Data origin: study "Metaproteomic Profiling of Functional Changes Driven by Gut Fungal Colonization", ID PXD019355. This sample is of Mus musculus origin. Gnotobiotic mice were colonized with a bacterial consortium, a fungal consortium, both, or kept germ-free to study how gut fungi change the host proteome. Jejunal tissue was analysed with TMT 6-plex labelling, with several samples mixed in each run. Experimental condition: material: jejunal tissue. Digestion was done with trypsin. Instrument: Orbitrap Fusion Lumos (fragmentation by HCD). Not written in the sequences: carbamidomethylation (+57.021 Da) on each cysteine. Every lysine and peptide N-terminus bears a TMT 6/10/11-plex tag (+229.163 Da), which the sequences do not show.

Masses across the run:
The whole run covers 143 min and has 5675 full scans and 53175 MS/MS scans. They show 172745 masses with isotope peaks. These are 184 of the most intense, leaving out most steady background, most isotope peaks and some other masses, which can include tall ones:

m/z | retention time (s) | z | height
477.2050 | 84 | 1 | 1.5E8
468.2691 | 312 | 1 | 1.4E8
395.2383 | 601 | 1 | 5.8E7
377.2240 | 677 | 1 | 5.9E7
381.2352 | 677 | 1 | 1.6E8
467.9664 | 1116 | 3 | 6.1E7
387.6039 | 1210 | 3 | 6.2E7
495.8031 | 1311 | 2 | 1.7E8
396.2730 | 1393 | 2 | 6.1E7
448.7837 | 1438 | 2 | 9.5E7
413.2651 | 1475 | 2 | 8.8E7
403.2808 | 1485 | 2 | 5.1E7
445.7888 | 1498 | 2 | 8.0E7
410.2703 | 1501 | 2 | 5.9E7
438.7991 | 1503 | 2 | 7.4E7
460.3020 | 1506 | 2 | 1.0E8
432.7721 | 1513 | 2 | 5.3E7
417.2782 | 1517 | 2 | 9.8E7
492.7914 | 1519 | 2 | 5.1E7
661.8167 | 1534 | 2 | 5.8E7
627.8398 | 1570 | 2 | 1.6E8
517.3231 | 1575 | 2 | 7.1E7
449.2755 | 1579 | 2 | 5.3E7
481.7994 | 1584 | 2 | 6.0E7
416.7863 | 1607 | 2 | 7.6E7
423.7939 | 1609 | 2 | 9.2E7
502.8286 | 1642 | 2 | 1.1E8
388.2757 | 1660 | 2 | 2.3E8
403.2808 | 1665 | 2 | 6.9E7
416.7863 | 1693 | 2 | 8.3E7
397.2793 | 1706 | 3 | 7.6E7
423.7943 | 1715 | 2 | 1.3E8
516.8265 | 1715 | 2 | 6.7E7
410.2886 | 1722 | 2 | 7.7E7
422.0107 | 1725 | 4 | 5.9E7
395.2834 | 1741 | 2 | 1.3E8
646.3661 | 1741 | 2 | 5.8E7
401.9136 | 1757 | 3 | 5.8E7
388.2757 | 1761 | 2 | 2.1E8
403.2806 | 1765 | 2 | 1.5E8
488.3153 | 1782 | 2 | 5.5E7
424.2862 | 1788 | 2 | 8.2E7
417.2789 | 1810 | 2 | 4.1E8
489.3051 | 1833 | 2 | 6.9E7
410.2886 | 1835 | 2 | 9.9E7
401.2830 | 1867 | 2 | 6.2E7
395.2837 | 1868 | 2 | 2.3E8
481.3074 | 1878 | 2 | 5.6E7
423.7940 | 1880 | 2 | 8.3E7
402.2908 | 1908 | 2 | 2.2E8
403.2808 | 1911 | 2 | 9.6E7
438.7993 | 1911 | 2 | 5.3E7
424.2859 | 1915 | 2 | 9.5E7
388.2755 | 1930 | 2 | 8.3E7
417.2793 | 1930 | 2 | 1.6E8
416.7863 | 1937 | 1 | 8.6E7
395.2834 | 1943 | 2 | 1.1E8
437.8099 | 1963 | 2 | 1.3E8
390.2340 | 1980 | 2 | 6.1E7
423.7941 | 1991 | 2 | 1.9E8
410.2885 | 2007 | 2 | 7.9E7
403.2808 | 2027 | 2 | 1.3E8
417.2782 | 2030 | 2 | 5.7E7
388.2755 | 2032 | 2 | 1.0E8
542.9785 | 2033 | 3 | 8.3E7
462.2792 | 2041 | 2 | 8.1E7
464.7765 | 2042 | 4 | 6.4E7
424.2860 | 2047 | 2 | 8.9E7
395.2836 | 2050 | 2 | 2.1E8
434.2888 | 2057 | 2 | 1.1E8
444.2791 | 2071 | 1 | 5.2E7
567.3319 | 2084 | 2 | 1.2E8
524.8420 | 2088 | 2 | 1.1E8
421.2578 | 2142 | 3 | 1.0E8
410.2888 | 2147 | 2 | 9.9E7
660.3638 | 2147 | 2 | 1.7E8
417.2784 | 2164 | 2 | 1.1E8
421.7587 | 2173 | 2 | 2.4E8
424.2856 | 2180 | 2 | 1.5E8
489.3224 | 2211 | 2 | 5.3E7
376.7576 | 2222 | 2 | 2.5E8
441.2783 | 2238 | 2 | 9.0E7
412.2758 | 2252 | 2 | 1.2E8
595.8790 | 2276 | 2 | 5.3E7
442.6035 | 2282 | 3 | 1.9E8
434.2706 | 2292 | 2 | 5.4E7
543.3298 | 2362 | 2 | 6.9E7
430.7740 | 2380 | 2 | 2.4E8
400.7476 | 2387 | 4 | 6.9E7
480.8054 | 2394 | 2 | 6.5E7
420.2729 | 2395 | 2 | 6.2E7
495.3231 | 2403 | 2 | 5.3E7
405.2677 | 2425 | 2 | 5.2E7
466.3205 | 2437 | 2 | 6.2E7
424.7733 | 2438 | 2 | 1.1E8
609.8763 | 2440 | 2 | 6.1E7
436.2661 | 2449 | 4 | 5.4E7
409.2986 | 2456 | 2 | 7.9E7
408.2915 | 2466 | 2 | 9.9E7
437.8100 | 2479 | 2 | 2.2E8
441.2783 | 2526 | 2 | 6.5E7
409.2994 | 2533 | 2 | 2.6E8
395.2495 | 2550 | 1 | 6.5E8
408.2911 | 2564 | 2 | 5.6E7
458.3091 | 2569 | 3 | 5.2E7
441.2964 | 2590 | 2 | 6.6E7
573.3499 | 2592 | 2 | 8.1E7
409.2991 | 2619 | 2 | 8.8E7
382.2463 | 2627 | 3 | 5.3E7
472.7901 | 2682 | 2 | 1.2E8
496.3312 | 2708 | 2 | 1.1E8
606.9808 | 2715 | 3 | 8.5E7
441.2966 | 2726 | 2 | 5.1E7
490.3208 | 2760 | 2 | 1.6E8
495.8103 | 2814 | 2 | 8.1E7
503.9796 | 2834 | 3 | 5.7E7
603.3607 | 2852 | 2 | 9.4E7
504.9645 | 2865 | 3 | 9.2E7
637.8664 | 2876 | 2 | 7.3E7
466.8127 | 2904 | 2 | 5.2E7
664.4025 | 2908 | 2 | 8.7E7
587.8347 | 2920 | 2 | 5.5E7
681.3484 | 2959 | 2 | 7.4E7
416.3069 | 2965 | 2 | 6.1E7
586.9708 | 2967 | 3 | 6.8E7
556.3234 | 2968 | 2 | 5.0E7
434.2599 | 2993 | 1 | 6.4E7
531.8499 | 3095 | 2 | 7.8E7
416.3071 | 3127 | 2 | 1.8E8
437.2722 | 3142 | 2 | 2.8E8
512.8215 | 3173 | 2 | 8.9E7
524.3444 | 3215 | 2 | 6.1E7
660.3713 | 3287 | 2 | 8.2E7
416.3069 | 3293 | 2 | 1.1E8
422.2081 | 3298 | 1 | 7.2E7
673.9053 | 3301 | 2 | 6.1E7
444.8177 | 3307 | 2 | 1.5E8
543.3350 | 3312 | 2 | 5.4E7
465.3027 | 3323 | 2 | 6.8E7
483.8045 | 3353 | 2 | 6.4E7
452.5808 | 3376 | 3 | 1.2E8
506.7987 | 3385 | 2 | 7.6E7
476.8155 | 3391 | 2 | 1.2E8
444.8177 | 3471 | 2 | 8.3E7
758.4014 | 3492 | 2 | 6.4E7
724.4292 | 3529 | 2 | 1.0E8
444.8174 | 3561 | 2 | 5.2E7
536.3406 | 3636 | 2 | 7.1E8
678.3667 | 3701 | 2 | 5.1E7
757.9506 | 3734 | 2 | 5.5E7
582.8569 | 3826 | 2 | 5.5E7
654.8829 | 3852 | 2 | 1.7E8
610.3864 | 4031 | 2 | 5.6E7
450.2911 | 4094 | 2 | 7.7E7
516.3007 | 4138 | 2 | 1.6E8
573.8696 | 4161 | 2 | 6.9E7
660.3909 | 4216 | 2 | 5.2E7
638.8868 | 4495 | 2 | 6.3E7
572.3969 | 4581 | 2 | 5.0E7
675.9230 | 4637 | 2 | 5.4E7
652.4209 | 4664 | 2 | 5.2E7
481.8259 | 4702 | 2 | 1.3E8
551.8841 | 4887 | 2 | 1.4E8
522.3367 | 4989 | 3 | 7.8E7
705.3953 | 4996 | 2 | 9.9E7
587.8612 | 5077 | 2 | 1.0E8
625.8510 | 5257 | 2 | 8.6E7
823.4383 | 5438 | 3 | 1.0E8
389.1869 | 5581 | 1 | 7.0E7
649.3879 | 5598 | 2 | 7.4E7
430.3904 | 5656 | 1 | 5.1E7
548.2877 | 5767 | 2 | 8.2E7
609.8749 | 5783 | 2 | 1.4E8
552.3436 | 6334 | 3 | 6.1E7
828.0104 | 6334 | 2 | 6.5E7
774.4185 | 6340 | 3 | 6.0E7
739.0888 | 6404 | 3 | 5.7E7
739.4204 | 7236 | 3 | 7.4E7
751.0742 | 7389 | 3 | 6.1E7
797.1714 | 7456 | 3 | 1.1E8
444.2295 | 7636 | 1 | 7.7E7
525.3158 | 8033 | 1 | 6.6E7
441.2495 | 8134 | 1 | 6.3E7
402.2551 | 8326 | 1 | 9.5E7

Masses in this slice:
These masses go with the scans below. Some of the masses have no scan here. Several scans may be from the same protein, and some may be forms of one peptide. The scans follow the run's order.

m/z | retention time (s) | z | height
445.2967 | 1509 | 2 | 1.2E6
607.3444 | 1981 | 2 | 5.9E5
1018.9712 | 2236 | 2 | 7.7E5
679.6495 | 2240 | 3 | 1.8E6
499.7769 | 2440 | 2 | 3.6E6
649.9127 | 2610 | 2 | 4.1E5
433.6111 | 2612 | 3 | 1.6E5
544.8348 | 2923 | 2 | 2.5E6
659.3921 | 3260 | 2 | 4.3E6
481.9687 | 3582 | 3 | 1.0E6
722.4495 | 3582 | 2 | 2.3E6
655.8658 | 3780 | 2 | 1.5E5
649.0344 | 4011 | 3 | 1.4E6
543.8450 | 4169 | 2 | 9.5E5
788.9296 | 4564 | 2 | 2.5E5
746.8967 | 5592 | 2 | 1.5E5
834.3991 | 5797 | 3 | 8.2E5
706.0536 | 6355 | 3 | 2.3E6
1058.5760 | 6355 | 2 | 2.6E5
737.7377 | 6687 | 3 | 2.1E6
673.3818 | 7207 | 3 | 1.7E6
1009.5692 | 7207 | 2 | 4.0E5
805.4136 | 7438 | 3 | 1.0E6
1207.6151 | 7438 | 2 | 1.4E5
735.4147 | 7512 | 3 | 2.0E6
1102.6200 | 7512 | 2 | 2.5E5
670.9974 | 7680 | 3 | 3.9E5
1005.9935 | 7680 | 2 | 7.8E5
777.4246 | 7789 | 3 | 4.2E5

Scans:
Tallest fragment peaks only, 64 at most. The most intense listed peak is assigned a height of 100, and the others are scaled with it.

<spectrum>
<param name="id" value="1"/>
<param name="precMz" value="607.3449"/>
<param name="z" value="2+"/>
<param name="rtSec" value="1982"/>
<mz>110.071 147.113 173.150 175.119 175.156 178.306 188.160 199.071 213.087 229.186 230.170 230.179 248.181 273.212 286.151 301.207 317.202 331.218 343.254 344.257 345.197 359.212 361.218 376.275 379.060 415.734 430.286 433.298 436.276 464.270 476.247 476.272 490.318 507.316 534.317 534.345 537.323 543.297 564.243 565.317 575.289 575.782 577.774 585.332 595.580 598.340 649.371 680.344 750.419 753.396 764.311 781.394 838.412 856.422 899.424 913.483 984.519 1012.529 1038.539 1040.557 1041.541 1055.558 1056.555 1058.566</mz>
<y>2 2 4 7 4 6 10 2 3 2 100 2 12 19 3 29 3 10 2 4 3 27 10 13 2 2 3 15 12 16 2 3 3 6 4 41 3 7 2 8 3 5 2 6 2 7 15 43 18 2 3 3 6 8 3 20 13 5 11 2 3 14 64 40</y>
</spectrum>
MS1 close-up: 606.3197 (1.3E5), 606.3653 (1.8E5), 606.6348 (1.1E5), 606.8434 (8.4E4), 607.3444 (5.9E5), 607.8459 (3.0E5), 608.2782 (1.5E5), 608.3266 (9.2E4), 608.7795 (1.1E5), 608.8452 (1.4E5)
Possible sequences:
#1 AYTDTGK - high
Protein: Non-selective voltage-gated ion channel VDAC3 (Vdac3, Q60931)
Labelled peaks: 230.17 whole tag, 680.34 b4, 534.35 y3, 301.21 b1, 913.48 y6, 273.21 a1, 750.42 y5, 464.27 b2, 433.30 y2, 649.37 y4, 376.28 y1, 436.28 a2, 565.32 b3, 598.34 precursor-H2O^2, 838.41 b6, 537.32 a3, 781.39 b5, 753.40 a5

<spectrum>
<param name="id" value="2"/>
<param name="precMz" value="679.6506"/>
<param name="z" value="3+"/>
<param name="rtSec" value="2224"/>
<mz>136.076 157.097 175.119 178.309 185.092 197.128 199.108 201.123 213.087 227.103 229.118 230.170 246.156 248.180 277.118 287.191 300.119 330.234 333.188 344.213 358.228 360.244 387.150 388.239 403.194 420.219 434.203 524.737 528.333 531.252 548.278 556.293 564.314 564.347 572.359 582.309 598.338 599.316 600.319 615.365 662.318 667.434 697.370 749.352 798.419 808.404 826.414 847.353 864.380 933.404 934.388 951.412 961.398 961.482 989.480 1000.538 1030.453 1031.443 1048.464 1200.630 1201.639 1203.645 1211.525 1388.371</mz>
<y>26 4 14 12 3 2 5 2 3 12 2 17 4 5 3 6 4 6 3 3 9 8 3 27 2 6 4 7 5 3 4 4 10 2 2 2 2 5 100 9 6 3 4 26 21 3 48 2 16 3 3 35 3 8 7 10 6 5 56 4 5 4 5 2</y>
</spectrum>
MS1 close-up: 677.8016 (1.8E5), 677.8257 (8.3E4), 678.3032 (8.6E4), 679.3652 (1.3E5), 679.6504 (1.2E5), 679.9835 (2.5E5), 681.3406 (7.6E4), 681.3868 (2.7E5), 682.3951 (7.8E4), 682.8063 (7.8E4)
Possible sequences:
#1 GTPDPEYPSDSNQSGTR - high
Protein: Alkaline phosphatase (Alpi, F8VPQ6)
Labelled peaks: 600.32 b4, 1048.46 y10, 826.41 b6, 951.41 y9, 388.24 b2, 749.35 y7, 136.08 immonium Y, 798.42 a6, 230.17 whole tag, 864.38 y8, 175.12 y1, 227.10 internal PE, 961.48 a7, 360.24 a2, 989.48 b7, 524.74 y10^2, 662.32 y6, 287.19 b1, 420.22 y4, 1030.45 y10-H2O, 1031.44 y10-NH3, 199.11 internal TP, 1211.53 y11, 697.37 b5, 157.10 internal PS-CO, 300.12 internal PSD, 548.28 y5, 933.40 y9-H2O, 213.09 internal PD, 531.25 y5-NH3, 333.19 y3, 387.15 internal PSDS, 808.40 b6-H2O, 934.39 y9-NH3, 185.09 internal PS, 403.19 y4-NH3, 847.35 y8-NH3, 582.31 b4-H2O

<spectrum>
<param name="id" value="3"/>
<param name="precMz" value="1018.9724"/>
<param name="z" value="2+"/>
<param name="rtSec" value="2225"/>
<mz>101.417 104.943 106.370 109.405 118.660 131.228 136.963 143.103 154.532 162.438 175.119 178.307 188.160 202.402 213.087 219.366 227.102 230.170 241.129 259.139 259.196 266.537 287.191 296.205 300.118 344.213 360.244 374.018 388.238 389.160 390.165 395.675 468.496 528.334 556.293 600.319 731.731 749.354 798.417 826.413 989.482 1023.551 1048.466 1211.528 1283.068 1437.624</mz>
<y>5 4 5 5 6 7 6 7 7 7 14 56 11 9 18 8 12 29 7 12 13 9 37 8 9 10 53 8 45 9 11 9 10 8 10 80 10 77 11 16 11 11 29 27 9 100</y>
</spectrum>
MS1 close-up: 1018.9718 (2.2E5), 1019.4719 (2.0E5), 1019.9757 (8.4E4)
The same neutral mass as scan 2, at another charge and at about the same time. Shared peaks include that scan's b2, b4, b6, b7, y1, y7, y10 and y11.
Possible sequences:
#1 GTPDPEYPSDSNQSGTR - fairly high
Protein: Alkaline phosphatase (Alpi, F8VPQ6)
Labelled peaks: 1437.62 y13, 600.32 b4, 749.35 y7, 360.24 a2, 388.24 b2, 287.19 b1, 230.17 whole tag, 1048.47 y10, 1211.53 y11, 213.09 internal PD, 826.41 b6, 175.12 y1, 259.20 a1, 259.14 y2-NH3, 227.10 internal PE, 989.48 b7, 798.42 a6, 390.17 internal PEY, 300.12 internal PSD

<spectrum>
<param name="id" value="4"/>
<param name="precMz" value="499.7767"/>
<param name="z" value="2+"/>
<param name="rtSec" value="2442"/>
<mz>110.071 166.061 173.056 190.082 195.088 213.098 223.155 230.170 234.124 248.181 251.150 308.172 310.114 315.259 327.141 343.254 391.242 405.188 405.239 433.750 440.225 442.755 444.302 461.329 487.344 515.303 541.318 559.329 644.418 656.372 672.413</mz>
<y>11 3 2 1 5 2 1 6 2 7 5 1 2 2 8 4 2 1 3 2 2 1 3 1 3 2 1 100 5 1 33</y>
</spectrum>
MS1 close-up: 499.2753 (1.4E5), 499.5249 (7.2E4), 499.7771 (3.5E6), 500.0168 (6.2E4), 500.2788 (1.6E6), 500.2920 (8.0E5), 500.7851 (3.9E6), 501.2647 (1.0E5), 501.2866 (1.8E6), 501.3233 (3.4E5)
Possible sequences:
#1 LTDIHGN - high
Protein: 3'(2'),5'-bisphosphate nucleotidase 1 (Bpnt1, Q9Z0S1)
Labelled peaks: 559.33 b3, 672.41 b4, 110.07 immonium H, 327.14 y3, 230.17 whole tag, 644.42 a4, 251.15 internal IH, 195.09 internal HG, 343.25 b1, 444.30 b2, 405.24 b5^2, 173.06 y2-NH3, 310.11 y3-NH3, 315.26 a1, 433.75 b6^2, 440.23 y4, 541.32 b3-H2O, 308.17 internal IHG, 223.16 internal IH-CO, 190.08 y2

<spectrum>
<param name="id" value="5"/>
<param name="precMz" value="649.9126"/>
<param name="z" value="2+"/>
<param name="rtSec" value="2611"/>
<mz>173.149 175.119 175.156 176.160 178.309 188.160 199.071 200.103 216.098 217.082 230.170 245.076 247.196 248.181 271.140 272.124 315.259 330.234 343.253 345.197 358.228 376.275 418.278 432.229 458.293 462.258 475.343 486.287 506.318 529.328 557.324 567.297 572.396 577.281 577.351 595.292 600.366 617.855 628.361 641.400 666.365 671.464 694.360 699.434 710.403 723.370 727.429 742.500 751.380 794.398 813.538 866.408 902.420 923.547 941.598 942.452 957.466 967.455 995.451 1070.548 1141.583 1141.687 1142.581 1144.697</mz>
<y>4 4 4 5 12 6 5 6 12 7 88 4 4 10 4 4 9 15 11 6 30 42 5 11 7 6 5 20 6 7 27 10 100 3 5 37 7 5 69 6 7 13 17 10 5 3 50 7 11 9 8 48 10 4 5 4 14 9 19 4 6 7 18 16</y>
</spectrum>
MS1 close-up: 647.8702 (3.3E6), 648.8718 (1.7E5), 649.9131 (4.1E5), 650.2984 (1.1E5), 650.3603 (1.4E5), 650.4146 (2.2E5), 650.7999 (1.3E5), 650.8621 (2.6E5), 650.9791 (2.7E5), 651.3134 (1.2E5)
Possible sequences:
#1 QQAAVPVK - high
Protein: a variant or close relative of Alkaline phosphatase (Alpi, F8VPQ6)
Labelled peaks: 572.40 y3, 230.17 whole tag, 628.36 b4, 727.43 b5, 376.28 y1, 358.23 b1, 557.32 b3, 486.29 b2, 330.23 a1, 671.46 y4, 699.43 a5, 813.54 y6, 742.50 y5, 529.33 a3, 458.29 a2, 600.37 a4, 200.10 internal QA, 641.40 precursor-NH3^2, 710.40 b5-NH3, 941.60 y7, 475.34 y2, 271.14 internal QAA, 923.55 b7

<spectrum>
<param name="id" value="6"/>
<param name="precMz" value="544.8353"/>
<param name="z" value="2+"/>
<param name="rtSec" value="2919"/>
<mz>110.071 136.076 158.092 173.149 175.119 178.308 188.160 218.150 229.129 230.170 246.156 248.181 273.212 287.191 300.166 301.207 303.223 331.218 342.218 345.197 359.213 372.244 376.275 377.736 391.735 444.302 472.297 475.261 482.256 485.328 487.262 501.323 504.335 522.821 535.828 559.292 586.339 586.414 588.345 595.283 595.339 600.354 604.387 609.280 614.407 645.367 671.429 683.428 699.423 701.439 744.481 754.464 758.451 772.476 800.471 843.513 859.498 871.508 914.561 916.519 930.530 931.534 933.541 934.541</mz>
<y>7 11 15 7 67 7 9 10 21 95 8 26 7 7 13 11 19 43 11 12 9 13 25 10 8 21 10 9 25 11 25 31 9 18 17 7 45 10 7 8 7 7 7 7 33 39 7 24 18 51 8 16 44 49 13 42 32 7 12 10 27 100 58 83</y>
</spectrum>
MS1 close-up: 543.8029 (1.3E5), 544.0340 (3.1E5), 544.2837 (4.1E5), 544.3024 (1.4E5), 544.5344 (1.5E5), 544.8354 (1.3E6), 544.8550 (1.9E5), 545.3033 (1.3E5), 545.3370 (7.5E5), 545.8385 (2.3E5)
Possible sequences:
#1 TIGLSAAAR - high
Protein: Alkaline phosphatase (Alpi, F8VPQ6)
Labelled peaks: 230.17 whole tag, 175.12 y1, 701.44 b5, 772.48 b6, 758.45 y8, 331.22 b1, 843.51 b7, 645.37 y7, 614.41 b4, 501.32 b3, 683.43 b5-H2O, 444.30 b2, 229.13 y2-NH3, 303.22 a1, 535.83 precursor-H2O^2, 754.46 b6-H2O, 158.09 y1-NH3, 300.17 y3-NH3, 586.41 a4, 475.26 y5, 246.16 y2, 744.48 a6, 588.35 y6

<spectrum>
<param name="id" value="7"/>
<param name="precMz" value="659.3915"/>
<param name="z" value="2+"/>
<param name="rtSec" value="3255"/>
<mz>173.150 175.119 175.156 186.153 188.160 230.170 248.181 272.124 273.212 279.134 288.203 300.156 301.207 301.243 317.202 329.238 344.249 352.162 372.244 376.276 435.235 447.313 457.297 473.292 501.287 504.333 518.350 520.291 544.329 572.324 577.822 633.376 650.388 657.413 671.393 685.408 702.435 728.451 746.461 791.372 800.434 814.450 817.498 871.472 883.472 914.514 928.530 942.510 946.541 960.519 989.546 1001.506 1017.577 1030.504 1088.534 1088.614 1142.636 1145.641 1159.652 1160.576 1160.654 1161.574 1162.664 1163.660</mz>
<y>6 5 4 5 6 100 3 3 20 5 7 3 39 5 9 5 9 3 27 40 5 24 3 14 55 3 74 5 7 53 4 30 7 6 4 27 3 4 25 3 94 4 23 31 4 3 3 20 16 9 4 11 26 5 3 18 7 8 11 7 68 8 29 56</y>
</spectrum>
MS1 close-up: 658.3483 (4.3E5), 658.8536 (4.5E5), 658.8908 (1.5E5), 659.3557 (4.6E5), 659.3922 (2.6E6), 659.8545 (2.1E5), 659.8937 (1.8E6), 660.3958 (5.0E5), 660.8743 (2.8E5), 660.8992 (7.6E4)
Possible sequences:
#1 AAEALDAAK - high
Protein: Alkaline phosphatase (Alpi, F8VPQ6) (or a close relative)
Labelled peaks: 230.17 whole tag, 800.43 b6, 518.35 y3, 501.29 b3, 572.32 b4, 376.28 y1, 301.21 b1, 871.47 b7, 633.38 y4, 372.24 b2, 685.41 b5, 1017.58 y8, 746.46 y5, 447.31 y2, 817.50 y6, 942.51 b8, 273.21 a1, 946.54 y7, 473.29 a3, 344.25 a2, 650.39 precursor-H2O^2, 544.33 a4, 657.41 a5, 728.45 y5-H2O, 914.51 a8, 928.53 y7-H2O, 300.16 internal ALD, 272.12 internal AEA

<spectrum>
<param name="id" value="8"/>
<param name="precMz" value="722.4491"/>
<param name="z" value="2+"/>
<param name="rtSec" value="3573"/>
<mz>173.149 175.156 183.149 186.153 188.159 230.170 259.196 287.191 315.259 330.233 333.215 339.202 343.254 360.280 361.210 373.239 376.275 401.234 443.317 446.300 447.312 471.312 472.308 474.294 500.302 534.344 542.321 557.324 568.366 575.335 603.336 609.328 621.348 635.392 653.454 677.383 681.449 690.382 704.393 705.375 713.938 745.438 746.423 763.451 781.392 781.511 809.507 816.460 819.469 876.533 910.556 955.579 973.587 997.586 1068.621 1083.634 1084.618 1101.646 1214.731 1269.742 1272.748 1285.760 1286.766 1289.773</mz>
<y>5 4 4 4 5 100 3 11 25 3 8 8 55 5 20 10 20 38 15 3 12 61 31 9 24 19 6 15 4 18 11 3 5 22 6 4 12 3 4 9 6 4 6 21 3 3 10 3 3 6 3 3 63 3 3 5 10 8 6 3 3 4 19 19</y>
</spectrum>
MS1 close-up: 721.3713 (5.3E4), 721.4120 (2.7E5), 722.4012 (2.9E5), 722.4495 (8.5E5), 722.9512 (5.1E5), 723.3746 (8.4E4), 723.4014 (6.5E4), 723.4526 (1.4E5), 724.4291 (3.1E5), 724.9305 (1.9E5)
Possible sequences:
#1 LQPIQTSAK - high
Protein: Alkaline phosphatase (Alpi, F8VPQ6)
Labelled peaks: 230.17 whole tag, 973.59 y7, 471.31 b2, 343.25 b1, 315.26 a1, 635.39 y4, 763.45 y5, 376.28 y1, 534.34 y3, 443.32 a2, 447.31 y2, 681.45 b4, 809.51 b5, 1084.62 y8-NH3, 339.20 internal QPI, 1101.65 y8, 713.94 precursor-NH3^2, 876.53 y6, 653.45 a4, 746.42 y5-NH3, 542.32 y8-H2O^2, 1083.63 y8-H2O, 568.37 b3, 745.44 y5-H2O, 997.59 b7, 910.56 b6, 781.51 a5, 955.58 y7-H2O, 1068.62 b8

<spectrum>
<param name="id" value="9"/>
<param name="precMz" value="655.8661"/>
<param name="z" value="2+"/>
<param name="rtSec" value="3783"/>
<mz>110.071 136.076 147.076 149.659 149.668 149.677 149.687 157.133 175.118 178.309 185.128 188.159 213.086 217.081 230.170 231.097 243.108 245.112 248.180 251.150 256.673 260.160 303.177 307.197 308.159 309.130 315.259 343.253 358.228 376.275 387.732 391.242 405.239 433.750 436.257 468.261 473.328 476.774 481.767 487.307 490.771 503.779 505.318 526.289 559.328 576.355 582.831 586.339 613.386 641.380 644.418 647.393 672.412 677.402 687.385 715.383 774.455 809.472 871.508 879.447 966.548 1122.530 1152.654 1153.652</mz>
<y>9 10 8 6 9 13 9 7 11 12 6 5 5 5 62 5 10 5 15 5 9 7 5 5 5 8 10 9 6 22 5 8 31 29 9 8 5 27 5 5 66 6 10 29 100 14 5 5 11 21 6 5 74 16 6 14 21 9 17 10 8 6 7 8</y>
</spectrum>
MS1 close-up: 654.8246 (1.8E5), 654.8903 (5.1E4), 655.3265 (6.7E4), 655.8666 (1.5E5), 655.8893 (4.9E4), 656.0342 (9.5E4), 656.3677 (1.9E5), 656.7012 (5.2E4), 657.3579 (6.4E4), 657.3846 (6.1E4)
Compared with scan 4, this peptide measures about 312.18 Da heavier. Recurring here: scan 4's b1, b3, b4, b5^2 and b6^2.
Possible sequences:
#1 LTDIHGNALQ - high
Protein: 3'(2'),5'-bisphosphate nucleotidase 1 (Bpnt1, Q9Z0S1)
Labelled peaks: 559.33 b3, 672.41 b4, 490.77 b7^2, 230.17 whole tag, 405.24 b5^2, 526.29 b8^2, 433.75 b6^2, 315.26 a1, 243.11 internal GNA, 809.47 b5, 110.07 immonium H, 343.25 b1, 147.08 y1, 309.13 internal HGN, 260.16 y2, 157.13 internal AL-CO, 644.42 a4, 185.13 internal AL, 251.15 internal IH, 582.83 b9^2, 481.77 b7-H2O^2, 217.08 internal TD

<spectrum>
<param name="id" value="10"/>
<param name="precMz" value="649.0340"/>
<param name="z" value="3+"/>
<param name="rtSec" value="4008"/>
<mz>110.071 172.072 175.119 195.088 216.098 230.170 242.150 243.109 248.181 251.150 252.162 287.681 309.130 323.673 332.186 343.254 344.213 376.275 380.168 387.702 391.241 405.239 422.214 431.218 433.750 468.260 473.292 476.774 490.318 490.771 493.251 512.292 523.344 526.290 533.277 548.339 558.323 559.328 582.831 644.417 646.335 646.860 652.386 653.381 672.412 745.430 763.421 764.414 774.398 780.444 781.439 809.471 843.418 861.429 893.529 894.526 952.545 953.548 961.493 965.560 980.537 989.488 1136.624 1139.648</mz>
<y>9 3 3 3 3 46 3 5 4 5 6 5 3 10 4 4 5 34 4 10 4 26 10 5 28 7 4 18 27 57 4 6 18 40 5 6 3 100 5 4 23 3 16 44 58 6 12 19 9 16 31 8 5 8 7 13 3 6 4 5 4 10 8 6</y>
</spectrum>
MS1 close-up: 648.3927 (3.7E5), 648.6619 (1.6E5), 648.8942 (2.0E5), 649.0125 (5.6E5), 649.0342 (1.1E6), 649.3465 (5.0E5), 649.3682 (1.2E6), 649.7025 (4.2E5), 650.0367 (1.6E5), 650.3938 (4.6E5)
Against scan 9, the neutral mass is about 634.36 Da heavier. Shared peaks include that scan's b3, b4, b5, b5^2, b6^2, b7^2, b8^2 and b9^2. Shifted by that mass: scan 9's y1 to 781.44 (y4 here), y2 to 894.53 (y5 here).
Possible sequences:
#1 LTDIHGNALQYNK - high
Protein: 3'(2'),5'-bisphosphate nucleotidase 1 (Bpnt1, Q9Z0S1)
Labelled peaks: 559.33 b3, 672.41 b4, 490.77 b7^2, 230.17 whole tag, 653.38 y3, 526.29 b8^2, 376.28 y1, 781.44 y4, 433.75 b6^2, 490.32 y2, 405.24 b5^2, 764.41 y4-NH3, 894.53 y5, 422.21 internal IHGN, 110.07 immonium H, 1136.62 y8, 809.47 b5, 965.56 y6, 243.11 internal GNA, 251.15 internal IH, 582.83 b9^2, 343.25 b1, 980.54 b7, 644.42 a4, 473.29 y2-NH3, 380.17 internal HGNA, 309.13 internal HGN, 242.15 internal LQ, 646.86 b10^2, 195.09 internal HG, 952.55 a7, 172.07 internal GN

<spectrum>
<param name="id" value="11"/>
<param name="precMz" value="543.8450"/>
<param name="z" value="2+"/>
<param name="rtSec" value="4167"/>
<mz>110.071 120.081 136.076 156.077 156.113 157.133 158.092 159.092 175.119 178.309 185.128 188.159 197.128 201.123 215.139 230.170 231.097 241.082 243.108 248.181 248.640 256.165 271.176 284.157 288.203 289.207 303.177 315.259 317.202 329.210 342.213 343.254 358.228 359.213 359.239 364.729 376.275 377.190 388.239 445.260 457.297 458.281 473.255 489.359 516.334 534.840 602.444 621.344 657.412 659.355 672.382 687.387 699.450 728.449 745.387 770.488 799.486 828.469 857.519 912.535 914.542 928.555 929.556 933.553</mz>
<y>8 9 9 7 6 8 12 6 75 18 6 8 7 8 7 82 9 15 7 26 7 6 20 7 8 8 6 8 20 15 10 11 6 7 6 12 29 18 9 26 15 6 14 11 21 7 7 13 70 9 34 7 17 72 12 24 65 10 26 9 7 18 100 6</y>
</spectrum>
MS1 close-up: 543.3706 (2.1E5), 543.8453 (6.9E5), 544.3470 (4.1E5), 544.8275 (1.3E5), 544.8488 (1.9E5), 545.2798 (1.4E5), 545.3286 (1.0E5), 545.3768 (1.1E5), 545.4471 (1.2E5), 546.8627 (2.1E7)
Possible sequences:
#1 SAGVLAALR - high
Protein: 3'(2'),5'-bisphosphate nucleotidase 1 (Bpnt1, Q9Z0S1)
Labelled peaks: 230.17 whole tag, 175.12 y1, 728.45 b6, 657.41 b5, 799.49 b7, 445.26 b3, 770.49 y8, 271.18 y2-NH3, 317.20 b1, 699.45 y7, 158.09 y1-NH3, 342.21 y3-NH3, 388.24 b2, 289.21 a1, 288.20 y2, 534.84 precursor-H2O^2, 359.24 y3, 256.17 internal LAA

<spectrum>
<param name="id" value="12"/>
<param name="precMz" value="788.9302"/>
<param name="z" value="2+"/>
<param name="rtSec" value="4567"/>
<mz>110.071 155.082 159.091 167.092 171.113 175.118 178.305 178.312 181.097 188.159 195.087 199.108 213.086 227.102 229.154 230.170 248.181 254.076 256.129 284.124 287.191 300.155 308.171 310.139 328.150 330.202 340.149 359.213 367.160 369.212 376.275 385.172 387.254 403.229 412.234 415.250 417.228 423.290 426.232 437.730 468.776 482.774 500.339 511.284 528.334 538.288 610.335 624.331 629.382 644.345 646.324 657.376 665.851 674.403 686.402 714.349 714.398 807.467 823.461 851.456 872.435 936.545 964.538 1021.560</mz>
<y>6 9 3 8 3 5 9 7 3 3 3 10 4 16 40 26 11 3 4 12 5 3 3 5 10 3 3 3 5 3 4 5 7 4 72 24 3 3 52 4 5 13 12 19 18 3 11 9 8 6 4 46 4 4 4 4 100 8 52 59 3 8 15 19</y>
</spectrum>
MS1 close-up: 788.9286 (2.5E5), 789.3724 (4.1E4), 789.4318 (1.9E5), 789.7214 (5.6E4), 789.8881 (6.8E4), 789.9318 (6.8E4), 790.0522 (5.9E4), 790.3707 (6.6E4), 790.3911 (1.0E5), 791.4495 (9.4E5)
Possible sequences:
#1 GQLEGHLGPETPL - high
Protein: Alkaline phosphatase (Alpi, F8VPQ6)
Labelled peaks: 714.40 b5, 851.46 b6, 426.23 b6^2, 823.46 a6, 657.38 b4, 229.15 y2, 230.17 whole tag, 415.25 b2, 1021.56 b8, 511.28 b8^2, 528.33 b3, 227.10 internal PE, 964.54 b7, 482.77 b7^2, 500.34 a3, 284.12 internal GPE, 328.15 internal PET, 199.11 internal TP, 155.08 internal GP, 624.33 b10^2, 629.38 a4, 936.55 a7, 167.09 internal GH-CO, 387.25 a2, 110.07 immonium H, 310.14 internal PET-H2O, 385.17 internal GPET, 287.19 b1, 686.40 a5, 665.85 b11-H2O^2, 171.11 internal LG, 538.29 y5-H2O, 308.17 internal GHL, 181.10 internal TP-H2O, 417.23 b6-H2O^2, 300.16 internal LEG, 330.20 y3, 195.09 internal GH

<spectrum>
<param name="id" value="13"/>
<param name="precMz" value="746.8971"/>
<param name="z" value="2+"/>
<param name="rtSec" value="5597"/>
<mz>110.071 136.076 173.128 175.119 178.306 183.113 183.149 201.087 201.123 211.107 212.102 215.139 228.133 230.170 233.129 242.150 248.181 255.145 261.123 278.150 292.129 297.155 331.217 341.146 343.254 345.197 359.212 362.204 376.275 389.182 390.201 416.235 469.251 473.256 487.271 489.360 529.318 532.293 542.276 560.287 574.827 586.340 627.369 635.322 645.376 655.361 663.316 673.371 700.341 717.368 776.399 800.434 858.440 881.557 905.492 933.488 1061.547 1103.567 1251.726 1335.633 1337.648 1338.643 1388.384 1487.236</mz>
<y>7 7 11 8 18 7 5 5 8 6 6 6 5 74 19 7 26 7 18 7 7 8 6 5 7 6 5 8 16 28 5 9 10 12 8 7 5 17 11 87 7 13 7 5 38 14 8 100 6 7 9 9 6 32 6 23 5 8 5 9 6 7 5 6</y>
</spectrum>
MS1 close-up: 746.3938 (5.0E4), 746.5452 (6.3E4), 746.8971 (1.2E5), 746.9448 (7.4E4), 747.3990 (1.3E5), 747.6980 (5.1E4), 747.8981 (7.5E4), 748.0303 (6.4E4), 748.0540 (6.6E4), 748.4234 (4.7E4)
Possible sequences:
#1 ENSIPYQVSLN - fairly high
Protein: Trypsin-5 (Try5, Q9QUK9)
Labelled peaks: 673.37 b4, 560.29 b3, 230.17 whole tag, 645.38 a4, 389.18 internal PYQ, 933.49 b6, 532.29 a3, 655.36 b4-H2O, 473.26 b2, 542.28 b3-H2O, 136.08 immonium Y, 331.22 a1, 905.49 a6, 1061.55 b7, 359.21 b1, 228.13 y2-H2O

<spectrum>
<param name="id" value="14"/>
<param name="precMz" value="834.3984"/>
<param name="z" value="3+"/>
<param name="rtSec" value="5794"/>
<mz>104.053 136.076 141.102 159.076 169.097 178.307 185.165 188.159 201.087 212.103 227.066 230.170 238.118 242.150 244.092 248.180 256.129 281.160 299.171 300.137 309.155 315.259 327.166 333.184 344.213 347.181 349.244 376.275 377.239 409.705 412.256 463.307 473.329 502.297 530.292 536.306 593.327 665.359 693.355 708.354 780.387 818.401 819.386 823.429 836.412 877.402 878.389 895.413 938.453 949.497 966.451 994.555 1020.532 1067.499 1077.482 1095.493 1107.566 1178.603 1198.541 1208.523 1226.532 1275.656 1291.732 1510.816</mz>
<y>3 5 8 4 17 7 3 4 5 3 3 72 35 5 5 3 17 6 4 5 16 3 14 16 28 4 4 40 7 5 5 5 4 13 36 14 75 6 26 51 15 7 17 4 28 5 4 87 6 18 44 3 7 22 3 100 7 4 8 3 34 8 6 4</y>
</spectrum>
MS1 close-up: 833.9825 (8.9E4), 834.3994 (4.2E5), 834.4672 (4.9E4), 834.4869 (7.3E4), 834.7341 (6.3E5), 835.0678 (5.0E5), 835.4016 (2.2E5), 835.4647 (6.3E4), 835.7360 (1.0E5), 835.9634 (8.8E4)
Possible sequences:
#1 NWYSDAEMPASALQDGCK - high
Protein: Alkaline phosphatase (Alpi, F8VPQ6)
Labelled peaks: 1095.49 b7, 895.41 b5, 593.33 y3, 230.17 whole tag, 708.35 y4, 966.45 b6, 376.28 y1, 530.29 b2, 238.12 internal PAS-H2O, 1226.53 b8, 836.41 y5, 344.21 b1, 693.36 b3, 1067.50 a7, 949.50 y6, 169.10 internal PA, 819.39 y5-NH3, 256.13 internal PAS, 780.39 b4, 536.31 y2, 327.17 internal PASA, 502.30 a2, 141.10 internal PA-CO, 1275.66 y10, 1198.54 a8, 818.40 y5-H2O, 1020.53 y7, 1107.57 y8, 665.36 a3, 938.45 a6, 409.71 y5-H2O^2, 877.40 b5-H2O, 201.09 internal AE, 300.14 internal MPA, 244.09 internal QD, 136.08 immonium Y, 242.15 internal LQ, 878.39 b5-NH3, 159.08 internal AS, 1178.60 y9, 1208.52 b8-H2O, 1077.48 b7-H2O, 104.05 immonium M

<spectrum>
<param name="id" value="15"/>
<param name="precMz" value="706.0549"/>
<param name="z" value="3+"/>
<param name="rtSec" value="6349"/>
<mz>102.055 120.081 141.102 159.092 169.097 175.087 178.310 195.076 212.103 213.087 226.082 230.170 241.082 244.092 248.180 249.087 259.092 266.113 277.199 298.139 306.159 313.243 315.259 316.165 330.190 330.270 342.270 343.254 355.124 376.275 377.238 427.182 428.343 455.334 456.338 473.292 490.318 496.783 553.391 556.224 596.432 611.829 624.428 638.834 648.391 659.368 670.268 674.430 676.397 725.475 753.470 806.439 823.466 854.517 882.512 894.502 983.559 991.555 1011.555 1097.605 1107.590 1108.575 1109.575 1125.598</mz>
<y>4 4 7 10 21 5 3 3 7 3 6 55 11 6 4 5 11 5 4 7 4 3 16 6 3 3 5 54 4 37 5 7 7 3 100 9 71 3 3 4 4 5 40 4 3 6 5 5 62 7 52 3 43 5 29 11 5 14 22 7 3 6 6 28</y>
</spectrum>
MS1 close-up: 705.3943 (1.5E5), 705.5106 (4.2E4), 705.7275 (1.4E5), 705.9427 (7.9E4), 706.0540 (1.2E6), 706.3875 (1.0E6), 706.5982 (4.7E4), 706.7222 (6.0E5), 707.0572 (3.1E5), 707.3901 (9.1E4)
Possible sequences:
#1 IIPAEEENPAFWNK - high
Protein: Alkaline phosphatase (Alpi, F8VPQ6)
Labelled peaks: 456.34 b2, 490.32 y2, 676.40 y3, 230.17 whole tag, 343.25 b1, 753.47 b5, 823.47 y4, 624.43 b4, 376.28 y1, 882.51 b6, 1125.60 b8, 1011.56 b7, 169.10 internal PA, 315.26 a1, 991.56 y6, 241.08 internal EE-H2O, 259.09 internal EE, 894.50 y5, 159.09 immonium W, 473.29 y2-NH3, 212.10 internal NP, 725.48 a5, 298.14 internal PAE, 1097.61 a8, 141.10 internal PA-CO, 428.34 a2, 427.18 internal PAEE, 244.09 internal EN, 226.08 internal EN-H2O, 1109.58 b8-NH3 13C, 1108.58 b8-NH3, 316.17 internal PAF, 659.37 y3-NH3, 854.52 a6, 670.27 internal PAEEEN, 983.56 a7, 596.43 a4, 556.22 internal PAEEE, 120.08 immonium F, 102.06 immonium E, 553.39 b3, 1107.59 b8-H2O, 806.44 y4-NH3, 330.19 y3-NH3^2

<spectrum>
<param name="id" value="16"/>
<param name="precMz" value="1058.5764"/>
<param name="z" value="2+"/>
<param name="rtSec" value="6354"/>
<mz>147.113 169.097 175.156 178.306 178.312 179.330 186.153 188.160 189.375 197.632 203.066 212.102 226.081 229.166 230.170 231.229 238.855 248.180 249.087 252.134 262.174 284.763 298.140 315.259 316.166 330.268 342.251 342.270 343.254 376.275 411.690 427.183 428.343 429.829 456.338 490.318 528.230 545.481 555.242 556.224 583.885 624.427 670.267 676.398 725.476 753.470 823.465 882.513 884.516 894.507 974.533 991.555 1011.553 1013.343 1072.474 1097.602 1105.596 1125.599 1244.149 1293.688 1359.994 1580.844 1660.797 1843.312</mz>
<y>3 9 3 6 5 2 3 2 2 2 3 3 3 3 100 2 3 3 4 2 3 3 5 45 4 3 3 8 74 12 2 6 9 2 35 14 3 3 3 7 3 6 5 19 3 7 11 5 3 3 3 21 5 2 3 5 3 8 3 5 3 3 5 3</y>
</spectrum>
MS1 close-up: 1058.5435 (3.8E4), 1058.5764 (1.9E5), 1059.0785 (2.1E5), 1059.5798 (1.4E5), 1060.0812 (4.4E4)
The same neutral mass as scan 15, in a different charge state and at about the same time. The peaks in common include that scan's b7, b8, y1, y2, y3, y4, y5 and y6.
Possible sequences:
#1 IIPAEEENPAFWNK - high
Protein: Alkaline phosphatase (Alpi, F8VPQ6)
Labelled peaks: 230.17 whole tag, 343.25 b1, 315.26 a1, 456.34 b2, 991.56 y6, 676.40 y3, 490.32 y2, 376.28 y1, 823.47 y4, 428.34 a2, 169.10 internal PA, 1125.60 b8, 753.47 b5, 556.22 internal PAEEE, 427.18 internal PAEE, 624.43 b4, 298.14 internal PAE, 1293.69 b10, 670.27 internal PAEEEN, 1011.55 b7, 1097.60 a8, 882.51 b6, 316.17 internal PAF, 1105.60 y7, 974.53 y6-NH3, 725.48 a5, 894.51 y5, 212.10 internal NP

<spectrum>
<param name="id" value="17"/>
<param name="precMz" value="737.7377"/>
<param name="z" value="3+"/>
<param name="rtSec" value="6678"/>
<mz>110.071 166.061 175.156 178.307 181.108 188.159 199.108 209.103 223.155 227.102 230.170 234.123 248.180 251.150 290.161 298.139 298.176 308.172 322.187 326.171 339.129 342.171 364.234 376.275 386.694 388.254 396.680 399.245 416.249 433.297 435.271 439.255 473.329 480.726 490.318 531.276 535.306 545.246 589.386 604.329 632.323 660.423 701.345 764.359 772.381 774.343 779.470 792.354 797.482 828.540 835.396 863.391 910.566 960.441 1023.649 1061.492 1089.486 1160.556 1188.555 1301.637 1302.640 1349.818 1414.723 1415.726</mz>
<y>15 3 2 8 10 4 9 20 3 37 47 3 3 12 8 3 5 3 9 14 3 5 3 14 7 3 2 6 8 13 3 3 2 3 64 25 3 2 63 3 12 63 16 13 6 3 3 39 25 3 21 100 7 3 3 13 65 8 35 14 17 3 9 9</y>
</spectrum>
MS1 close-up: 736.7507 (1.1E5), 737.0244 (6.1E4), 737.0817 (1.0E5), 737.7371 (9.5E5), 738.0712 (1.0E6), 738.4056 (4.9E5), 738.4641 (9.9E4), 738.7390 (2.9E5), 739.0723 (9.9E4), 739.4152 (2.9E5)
Possible sequences:
#1 WDTCAPEVILHAVGGK - high
Protein: 3'(2'),5'-bisphosphate nucleotidase 1 (Bpnt1, Q9Z0S1)
Labelled peaks: 863.39 b5, 1089.49 b7, 490.32 y3, 589.39 y4, 660.42 y5, 230.17 whole tag, 792.35 b4, 227.10 internal PE, 1188.56 b8, 531.28 b2, 797.48 y6, 835.40 a5, 209.10 internal HA, 1302.64 b9 13C, 110.07 immonium H, 326.17 internal PEV, 376.28 y1, 1301.64 b9, 433.30 y2, 764.36 a4, 1061.49 a7, 632.32 b3, 251.15 internal LH, 181.11 internal HA-CO, 1415.73 b10 13C, 1414.72 b10, 199.11 internal PE-CO, 322.19 internal LHA, 416.25 b1, 1160.56 a8, 910.57 y7, 399.25 y6^2, 298.14 internal APE, 223.16 internal LH-CO, 439.26 internal PEVI, 388.25 a1, 960.44 b6, 1023.65 y8, 604.33 a3, 774.34 b4-H2O, 308.17 internal HAV, 364.23 internal ILH, 435.27 internal ILHA

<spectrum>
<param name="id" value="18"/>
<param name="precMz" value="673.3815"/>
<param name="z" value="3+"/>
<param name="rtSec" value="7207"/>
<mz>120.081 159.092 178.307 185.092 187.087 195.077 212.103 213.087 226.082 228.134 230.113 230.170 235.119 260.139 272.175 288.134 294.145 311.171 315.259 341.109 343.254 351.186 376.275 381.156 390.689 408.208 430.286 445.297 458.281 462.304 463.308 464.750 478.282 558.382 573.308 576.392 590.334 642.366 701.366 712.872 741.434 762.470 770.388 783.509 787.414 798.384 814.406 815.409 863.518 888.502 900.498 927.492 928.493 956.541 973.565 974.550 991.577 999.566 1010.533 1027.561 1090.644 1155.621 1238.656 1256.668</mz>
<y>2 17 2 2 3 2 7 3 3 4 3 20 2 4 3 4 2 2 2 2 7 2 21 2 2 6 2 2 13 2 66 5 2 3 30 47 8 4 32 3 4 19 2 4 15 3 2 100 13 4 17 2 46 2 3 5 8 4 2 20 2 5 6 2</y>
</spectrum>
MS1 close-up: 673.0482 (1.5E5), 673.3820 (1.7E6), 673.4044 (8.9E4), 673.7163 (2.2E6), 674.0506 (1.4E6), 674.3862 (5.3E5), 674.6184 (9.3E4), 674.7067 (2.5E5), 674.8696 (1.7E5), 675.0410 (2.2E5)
Possible sequences:
#1 LDDQNLVQTWLSK - high
Protein: Alkaline phosphatase (Alpi, F8VPQ6)
Labelled peaks: 815.41 b5, 463.31 y2, 576.39 y3, 928.49 b6, 701.37 b4, 573.31 b3, 376.28 y1, 1027.56 b7, 230.17 whole tag, 762.47 y4, 900.50 a6, 159.09 immonium W, 787.41 a5, 863.52 y5, 458.28 b2, 991.58 y6, 212.10 internal QT-H2O, 343.25 b1, 1238.66 b9-H2O, 1155.62 b8, 974.55 y6-NH3, 999.57 a7, 288.13 internal TW, 228.13 internal NL, 260.14 internal TW-CO, 230.11 internal QT, 973.57 y6-H2O, 798.38 b5-NH3, 558.38 y3-H2O, 315.26 a1, 1256.67 b9, 430.29 a2, 445.30 y2-H2O, 1010.53 b7-NH3, 1090.64 y7

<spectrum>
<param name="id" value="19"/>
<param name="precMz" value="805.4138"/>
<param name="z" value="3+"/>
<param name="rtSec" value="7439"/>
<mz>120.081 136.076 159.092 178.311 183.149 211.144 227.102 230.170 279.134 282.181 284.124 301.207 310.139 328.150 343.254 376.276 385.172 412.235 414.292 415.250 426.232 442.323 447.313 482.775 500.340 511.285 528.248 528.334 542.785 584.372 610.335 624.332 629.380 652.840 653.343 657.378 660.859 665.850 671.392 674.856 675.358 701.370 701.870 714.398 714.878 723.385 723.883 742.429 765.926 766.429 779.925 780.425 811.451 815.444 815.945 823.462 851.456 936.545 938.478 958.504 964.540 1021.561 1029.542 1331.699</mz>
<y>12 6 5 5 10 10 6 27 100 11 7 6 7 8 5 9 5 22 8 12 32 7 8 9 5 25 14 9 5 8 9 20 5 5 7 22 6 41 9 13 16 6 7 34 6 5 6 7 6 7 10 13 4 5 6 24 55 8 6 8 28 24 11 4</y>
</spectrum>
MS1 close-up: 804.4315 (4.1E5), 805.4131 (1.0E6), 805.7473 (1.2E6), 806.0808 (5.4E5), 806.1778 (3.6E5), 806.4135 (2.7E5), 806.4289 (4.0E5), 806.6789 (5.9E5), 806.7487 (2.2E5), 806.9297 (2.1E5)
Compared with scan 12, the neutral mass is about 837.37 Da heavier. Recurring here: scan 12's b5, b6, b6^2, b7, b7^2, b8, b8^2 and b10^2.
Possible sequences:
#1 GQLEGHLGPETPLAMDLFPY - high
Protein: Alkaline phosphatase (Alpi, F8VPQ6)
Labelled peaks: 279.13 y2, 851.46 b6, 665.85 b11-H2O^2, 714.40 b5, 426.23 b6^2, 964.54 b7, 230.17 whole tag, 511.29 b8^2, 1021.56 b8, 823.46 a6, 657.38 b4, 624.33 b10^2, 675.36 b11^2 13C, 528.25 internal PLAMD, 674.86 b11^2, 780.43 b13^2 13C, 120.08 immonium F, 415.25 b2, 282.18 internal PLA, 183.15 internal PL-CO, 211.14 internal PL, 779.93 b13^2, 528.33 b3, 482.78 b7^2, 936.55 a7, 328.15 internal PET, 310.14 internal PET-H2O, 284.12 internal GPE, 136.08 immonium Y, 815.95 b14^2 13C, 723.88 b12^2 13C, 227.10 internal PE, 938.48 b16^2, 815.44 b14^2, 500.34 a3, 629.38 a4, 385.17 internal GPET, 723.39 b12^2

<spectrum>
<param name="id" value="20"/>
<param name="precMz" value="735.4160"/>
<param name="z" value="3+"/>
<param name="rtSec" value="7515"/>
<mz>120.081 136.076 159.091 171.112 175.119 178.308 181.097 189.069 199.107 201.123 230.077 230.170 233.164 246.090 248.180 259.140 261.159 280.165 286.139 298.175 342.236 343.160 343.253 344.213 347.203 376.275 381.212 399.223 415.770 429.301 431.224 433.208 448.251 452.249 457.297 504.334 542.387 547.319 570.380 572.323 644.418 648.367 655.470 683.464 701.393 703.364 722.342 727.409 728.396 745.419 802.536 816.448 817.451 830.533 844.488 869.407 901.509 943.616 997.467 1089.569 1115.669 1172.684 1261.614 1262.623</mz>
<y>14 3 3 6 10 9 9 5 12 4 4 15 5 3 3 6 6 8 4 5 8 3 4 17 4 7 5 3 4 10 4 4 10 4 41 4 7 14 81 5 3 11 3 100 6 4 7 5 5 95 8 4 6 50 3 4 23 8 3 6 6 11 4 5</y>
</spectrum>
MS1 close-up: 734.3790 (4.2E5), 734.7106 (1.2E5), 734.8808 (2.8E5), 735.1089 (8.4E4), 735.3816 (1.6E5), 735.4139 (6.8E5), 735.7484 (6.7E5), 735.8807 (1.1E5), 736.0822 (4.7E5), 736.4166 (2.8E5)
Possible sequences:
#1 NLIIFLGDGMGVPTVTATR - high
Protein: Alkaline phosphatase (Alpi, F8VPQ6)
Labelled peaks: 683.46 b4, 745.42 y7, 570.38 b3, 830.53 b5, 457.30 b2, 901.51 y9, 344.21 b1, 230.17 whole tag, 120.08 immonium F, 547.32 y5, 199.11 internal PT, 648.37 y6, 1172.68 b9, 175.12 y1, 448.25 y4, 429.30 a2, 181.10 internal PT-H2O, 280.17 internal VPT-H2O, 943.62 b6, 802.54 a5, 542.39 a3, 1089.57 y11, 1115.67 b8, 171.11 internal LG, 261.16 internal IF, 259.14 y2-NH3, 727.41 y7-H2O, 189.07 internal GM, 233.16 internal IF-CO, 1262.62 y13 13C, 728.40 y7-NH3, 298.18 internal VPT, 201.12 internal TV, 230.08 internal GDG, 286.14 internal LGD, 431.22 y4-NH3, 433.21 internal FLGD, 347.20 y3, 1261.61 y13, 655.47 a4, 844.49 y8, 246.09 internal GMG, 343.16 internal LGDG, 399.22 internal PTVT

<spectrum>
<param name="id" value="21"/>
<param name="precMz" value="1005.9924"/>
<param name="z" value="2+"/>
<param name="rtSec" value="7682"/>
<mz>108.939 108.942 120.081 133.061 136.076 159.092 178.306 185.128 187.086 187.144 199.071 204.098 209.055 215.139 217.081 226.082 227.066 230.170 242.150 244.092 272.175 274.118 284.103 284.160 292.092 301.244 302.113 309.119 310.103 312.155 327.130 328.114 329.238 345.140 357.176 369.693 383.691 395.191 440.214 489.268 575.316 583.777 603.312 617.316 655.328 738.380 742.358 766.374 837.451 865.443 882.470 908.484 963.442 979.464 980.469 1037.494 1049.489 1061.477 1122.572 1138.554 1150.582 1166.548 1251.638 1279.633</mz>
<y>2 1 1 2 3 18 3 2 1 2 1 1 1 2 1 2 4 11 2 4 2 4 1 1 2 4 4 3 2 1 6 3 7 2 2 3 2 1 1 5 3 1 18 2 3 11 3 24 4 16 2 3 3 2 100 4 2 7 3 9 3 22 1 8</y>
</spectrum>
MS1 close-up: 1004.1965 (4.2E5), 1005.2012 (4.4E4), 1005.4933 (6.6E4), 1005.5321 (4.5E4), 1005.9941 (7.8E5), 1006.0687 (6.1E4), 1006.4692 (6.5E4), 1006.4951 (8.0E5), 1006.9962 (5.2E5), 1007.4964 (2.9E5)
Possible sequences:
#1 VCNYVDWIQDTIAAN - high
Protein: Trypsin-5 (Try5, Q9QUK9)
Labelled peaks: 980.47 b6, 766.37 b4, 1166.55 b7, 603.31 b3, 159.09 immonium W, 865.44 b5, 738.38 a4, 230.17 whole tag, 1138.55 a7, 1279.63 b8, 329.24 b1, 327.13 internal QDT-H2O, 489.27 b2, 302.11 internal DW, 244.09 internal QD, 837.45 a5, 301.24 a1, 274.12 internal DW-CO, 136.08 immonium Y, 575.32 a3, 963.44 b6-NH3, 357.18 internal IQD, 242.15 internal IQ, 133.06 y1, 345.14 internal QDT, 215.14 internal TI, 187.14 internal TI-CO, 185.13 internal IA, 217.08 internal DT, 1251.64 a8, 204.10 y2, 199.07 internal DT-H2O

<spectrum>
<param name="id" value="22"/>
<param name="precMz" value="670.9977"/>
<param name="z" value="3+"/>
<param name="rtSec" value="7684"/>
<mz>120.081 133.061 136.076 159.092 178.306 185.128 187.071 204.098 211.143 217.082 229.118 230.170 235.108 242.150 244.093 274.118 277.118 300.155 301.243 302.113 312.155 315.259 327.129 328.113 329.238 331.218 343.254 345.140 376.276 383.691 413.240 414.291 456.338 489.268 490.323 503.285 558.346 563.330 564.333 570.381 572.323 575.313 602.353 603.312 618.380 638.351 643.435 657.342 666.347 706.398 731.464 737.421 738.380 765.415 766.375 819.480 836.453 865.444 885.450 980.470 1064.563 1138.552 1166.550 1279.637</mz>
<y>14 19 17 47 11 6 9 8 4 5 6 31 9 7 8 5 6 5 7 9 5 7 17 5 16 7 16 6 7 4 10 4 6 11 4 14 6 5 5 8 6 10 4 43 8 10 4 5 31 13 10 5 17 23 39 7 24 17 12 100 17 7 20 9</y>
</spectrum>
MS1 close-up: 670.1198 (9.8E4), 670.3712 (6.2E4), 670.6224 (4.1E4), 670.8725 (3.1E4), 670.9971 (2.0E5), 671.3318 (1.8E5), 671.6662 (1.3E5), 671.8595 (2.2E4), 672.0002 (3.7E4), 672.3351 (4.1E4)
The same neutral mass as scan 21, at another charge and at about the same time. The peaks in common include that scan's b3, b4, b5, b6, b7, b8, y1 and y2.
Possible sequences:
#1 VCNYVDWIQDTIAAN - high
Protein: Trypsin-5 (Try5, Q9QUK9)
Labelled peaks: 980.47 b6, 159.09 immonium W, 603.31 b3, 766.38 b4, 230.17 whole tag, 1166.55 b7, 133.06 y1, 738.38 a4, 136.08 immonium Y, 327.13 internal QDT-H2O, 865.44 b5, 329.24 b1, 489.27 b2, 575.31 a3, 187.07 y2-NH3, 1279.64 b8, 302.11 internal DW, 244.09 internal QD, 204.10 y2, 1138.55 a7, 301.24 a1, 242.15 internal IQ, 345.14 internal QDT, 185.13 internal IA, 274.12 internal DW-CO, 217.08 internal DT

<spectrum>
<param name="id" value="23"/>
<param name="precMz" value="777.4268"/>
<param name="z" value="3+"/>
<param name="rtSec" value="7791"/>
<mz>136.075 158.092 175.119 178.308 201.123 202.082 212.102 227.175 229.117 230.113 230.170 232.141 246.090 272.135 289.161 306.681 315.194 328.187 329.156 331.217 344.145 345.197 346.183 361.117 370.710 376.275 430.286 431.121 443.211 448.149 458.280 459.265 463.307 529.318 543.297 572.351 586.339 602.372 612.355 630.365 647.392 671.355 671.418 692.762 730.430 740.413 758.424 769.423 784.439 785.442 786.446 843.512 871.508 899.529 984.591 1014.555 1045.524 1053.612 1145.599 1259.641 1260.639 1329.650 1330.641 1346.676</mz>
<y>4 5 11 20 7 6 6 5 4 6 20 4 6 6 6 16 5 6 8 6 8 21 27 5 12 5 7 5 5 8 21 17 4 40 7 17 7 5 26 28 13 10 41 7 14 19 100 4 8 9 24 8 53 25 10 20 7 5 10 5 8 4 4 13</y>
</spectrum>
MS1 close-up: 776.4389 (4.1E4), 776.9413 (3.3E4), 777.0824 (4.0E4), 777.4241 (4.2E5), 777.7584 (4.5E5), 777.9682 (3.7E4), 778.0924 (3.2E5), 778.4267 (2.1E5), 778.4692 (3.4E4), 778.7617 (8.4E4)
Possible sequences:
#1 DIATQLISNMDIDVILGGGR - high
Protein: Alkaline phosphatase (Alpi, F8VPQ6)
Labelled peaks: 758.42 b5, 871.51 b6, 671.42 y7, 529.32 b3, 630.37 b4, 346.18 y4, 612.36 b4-H2O, 899.53 y9, 786.45 y8, 345.20 b1, 458.28 b2, 230.17 whole tag, 1014.56 y10, 740.41 b5-H2O, 572.35 y6, 459.27 y5, 730.43 a5, 1346.68 y13, 175.12 y1, 984.59 b7, 1145.60 y11, 329.16 y4-NH3, 448.15 internal SNMD, 843.51 a6, 1260.64 y12 13C, 344.15 internal DID, 201.12 internal IS, 430.29 a2, 202.08 internal SN, 328.19 internal IDV, 246.09 internal NM, 212.10 internal TQ-H2O, 230.11 internal TQ, 289.16 y3, 272.14 y3-NH3, 602.37 a4, 158.09 y1-NH3, 1259.64 y12, 227.18 internal LI, 361.12 internal NMD, 1053.61 b8-H2O, 443.21 internal DIDV, 229.12 internal DI, 769.42 y8-NH3, 232.14 y2, 1329.65 y13-NH3

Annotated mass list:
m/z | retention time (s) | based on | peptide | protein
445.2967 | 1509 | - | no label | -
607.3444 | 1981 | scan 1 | AYTDTGK | Vdac3
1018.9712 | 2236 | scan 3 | GTPDPEYPSDSNQSGTR | Alpi
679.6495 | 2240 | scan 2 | GTPDPEYPSDSNQSGTR | Alpi
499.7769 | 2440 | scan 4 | LTDIHGN | Bpnt1
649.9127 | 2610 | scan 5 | QQAAVPVK | a variant or close relative of Alpi
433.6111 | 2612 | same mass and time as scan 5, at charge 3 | QQAAVPVK | a variant or close relative of Alpi
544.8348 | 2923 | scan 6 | TIGLSAAAR | Alpi
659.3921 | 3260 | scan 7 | AAEALDAAK | Alpi (or a close relative)
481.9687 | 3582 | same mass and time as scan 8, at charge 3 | LQPIQTSAK | Alpi
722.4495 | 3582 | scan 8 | LQPIQTSAK | Alpi
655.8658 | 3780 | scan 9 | LTDIHGNALQ | Bpnt1
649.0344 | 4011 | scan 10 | LTDIHGNALQYNK | Bpnt1
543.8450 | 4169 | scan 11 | SAGVLAALR | Bpnt1
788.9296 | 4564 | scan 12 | GQLEGHLGPETPL | Alpi
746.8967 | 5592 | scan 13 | ENSIPYQVSLN | Try5
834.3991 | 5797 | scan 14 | NWYSDAEMPASALQDGCK | Alpi
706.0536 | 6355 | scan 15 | IIPAEEENPAFWNK | Alpi
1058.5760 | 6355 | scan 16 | IIPAEEENPAFWNK | Alpi
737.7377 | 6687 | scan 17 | WDTCAPEVILHAVGGK | Bpnt1
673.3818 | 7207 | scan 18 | LDDQNLVQTWLSK | Alpi
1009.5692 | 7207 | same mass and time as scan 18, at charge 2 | LDDQNLVQTWLSK | Alpi
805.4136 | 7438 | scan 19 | GQLEGHLGPETPLAMDLFPY | Alpi
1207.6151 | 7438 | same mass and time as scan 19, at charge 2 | GQLEGHLGPETPLAMDLFPY | Alpi
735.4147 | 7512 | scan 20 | NLIIFLGDGMGVPTVTATR | Alpi
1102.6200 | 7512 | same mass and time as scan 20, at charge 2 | NLIIFLGDGMGVPTVTATR | Alpi
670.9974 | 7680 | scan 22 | VCNYVDWIQDTIAAN | Try5
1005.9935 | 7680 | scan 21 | VCNYVDWIQDTIAAN | Try5
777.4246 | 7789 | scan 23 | DIATQLISNMDIDVILGGGR | Alpi

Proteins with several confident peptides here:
- Scans 2, 3, 5, 6, 7, 8, 12, 14, 15, 16, 18, 19, 20 and 23: 12 peptides of Alkaline phosphatase (Alpi, F8VPQ6) or of its close relatives.
- Scans 4, 9, 10, 11 and 17: 5 peptides of 3'(2'),5'-bisphosphate nucleotidase 1 (Bpnt1, Q9Z0S1). These scans cover residues 246-274 and 281-289 of its 308 residues.
- Scans 13, 21 and 22: 2 peptides of Trypsin-5 (Try5, Q9QUK9). These scans cover residues 32-42 and 232-246 of its 246 residues.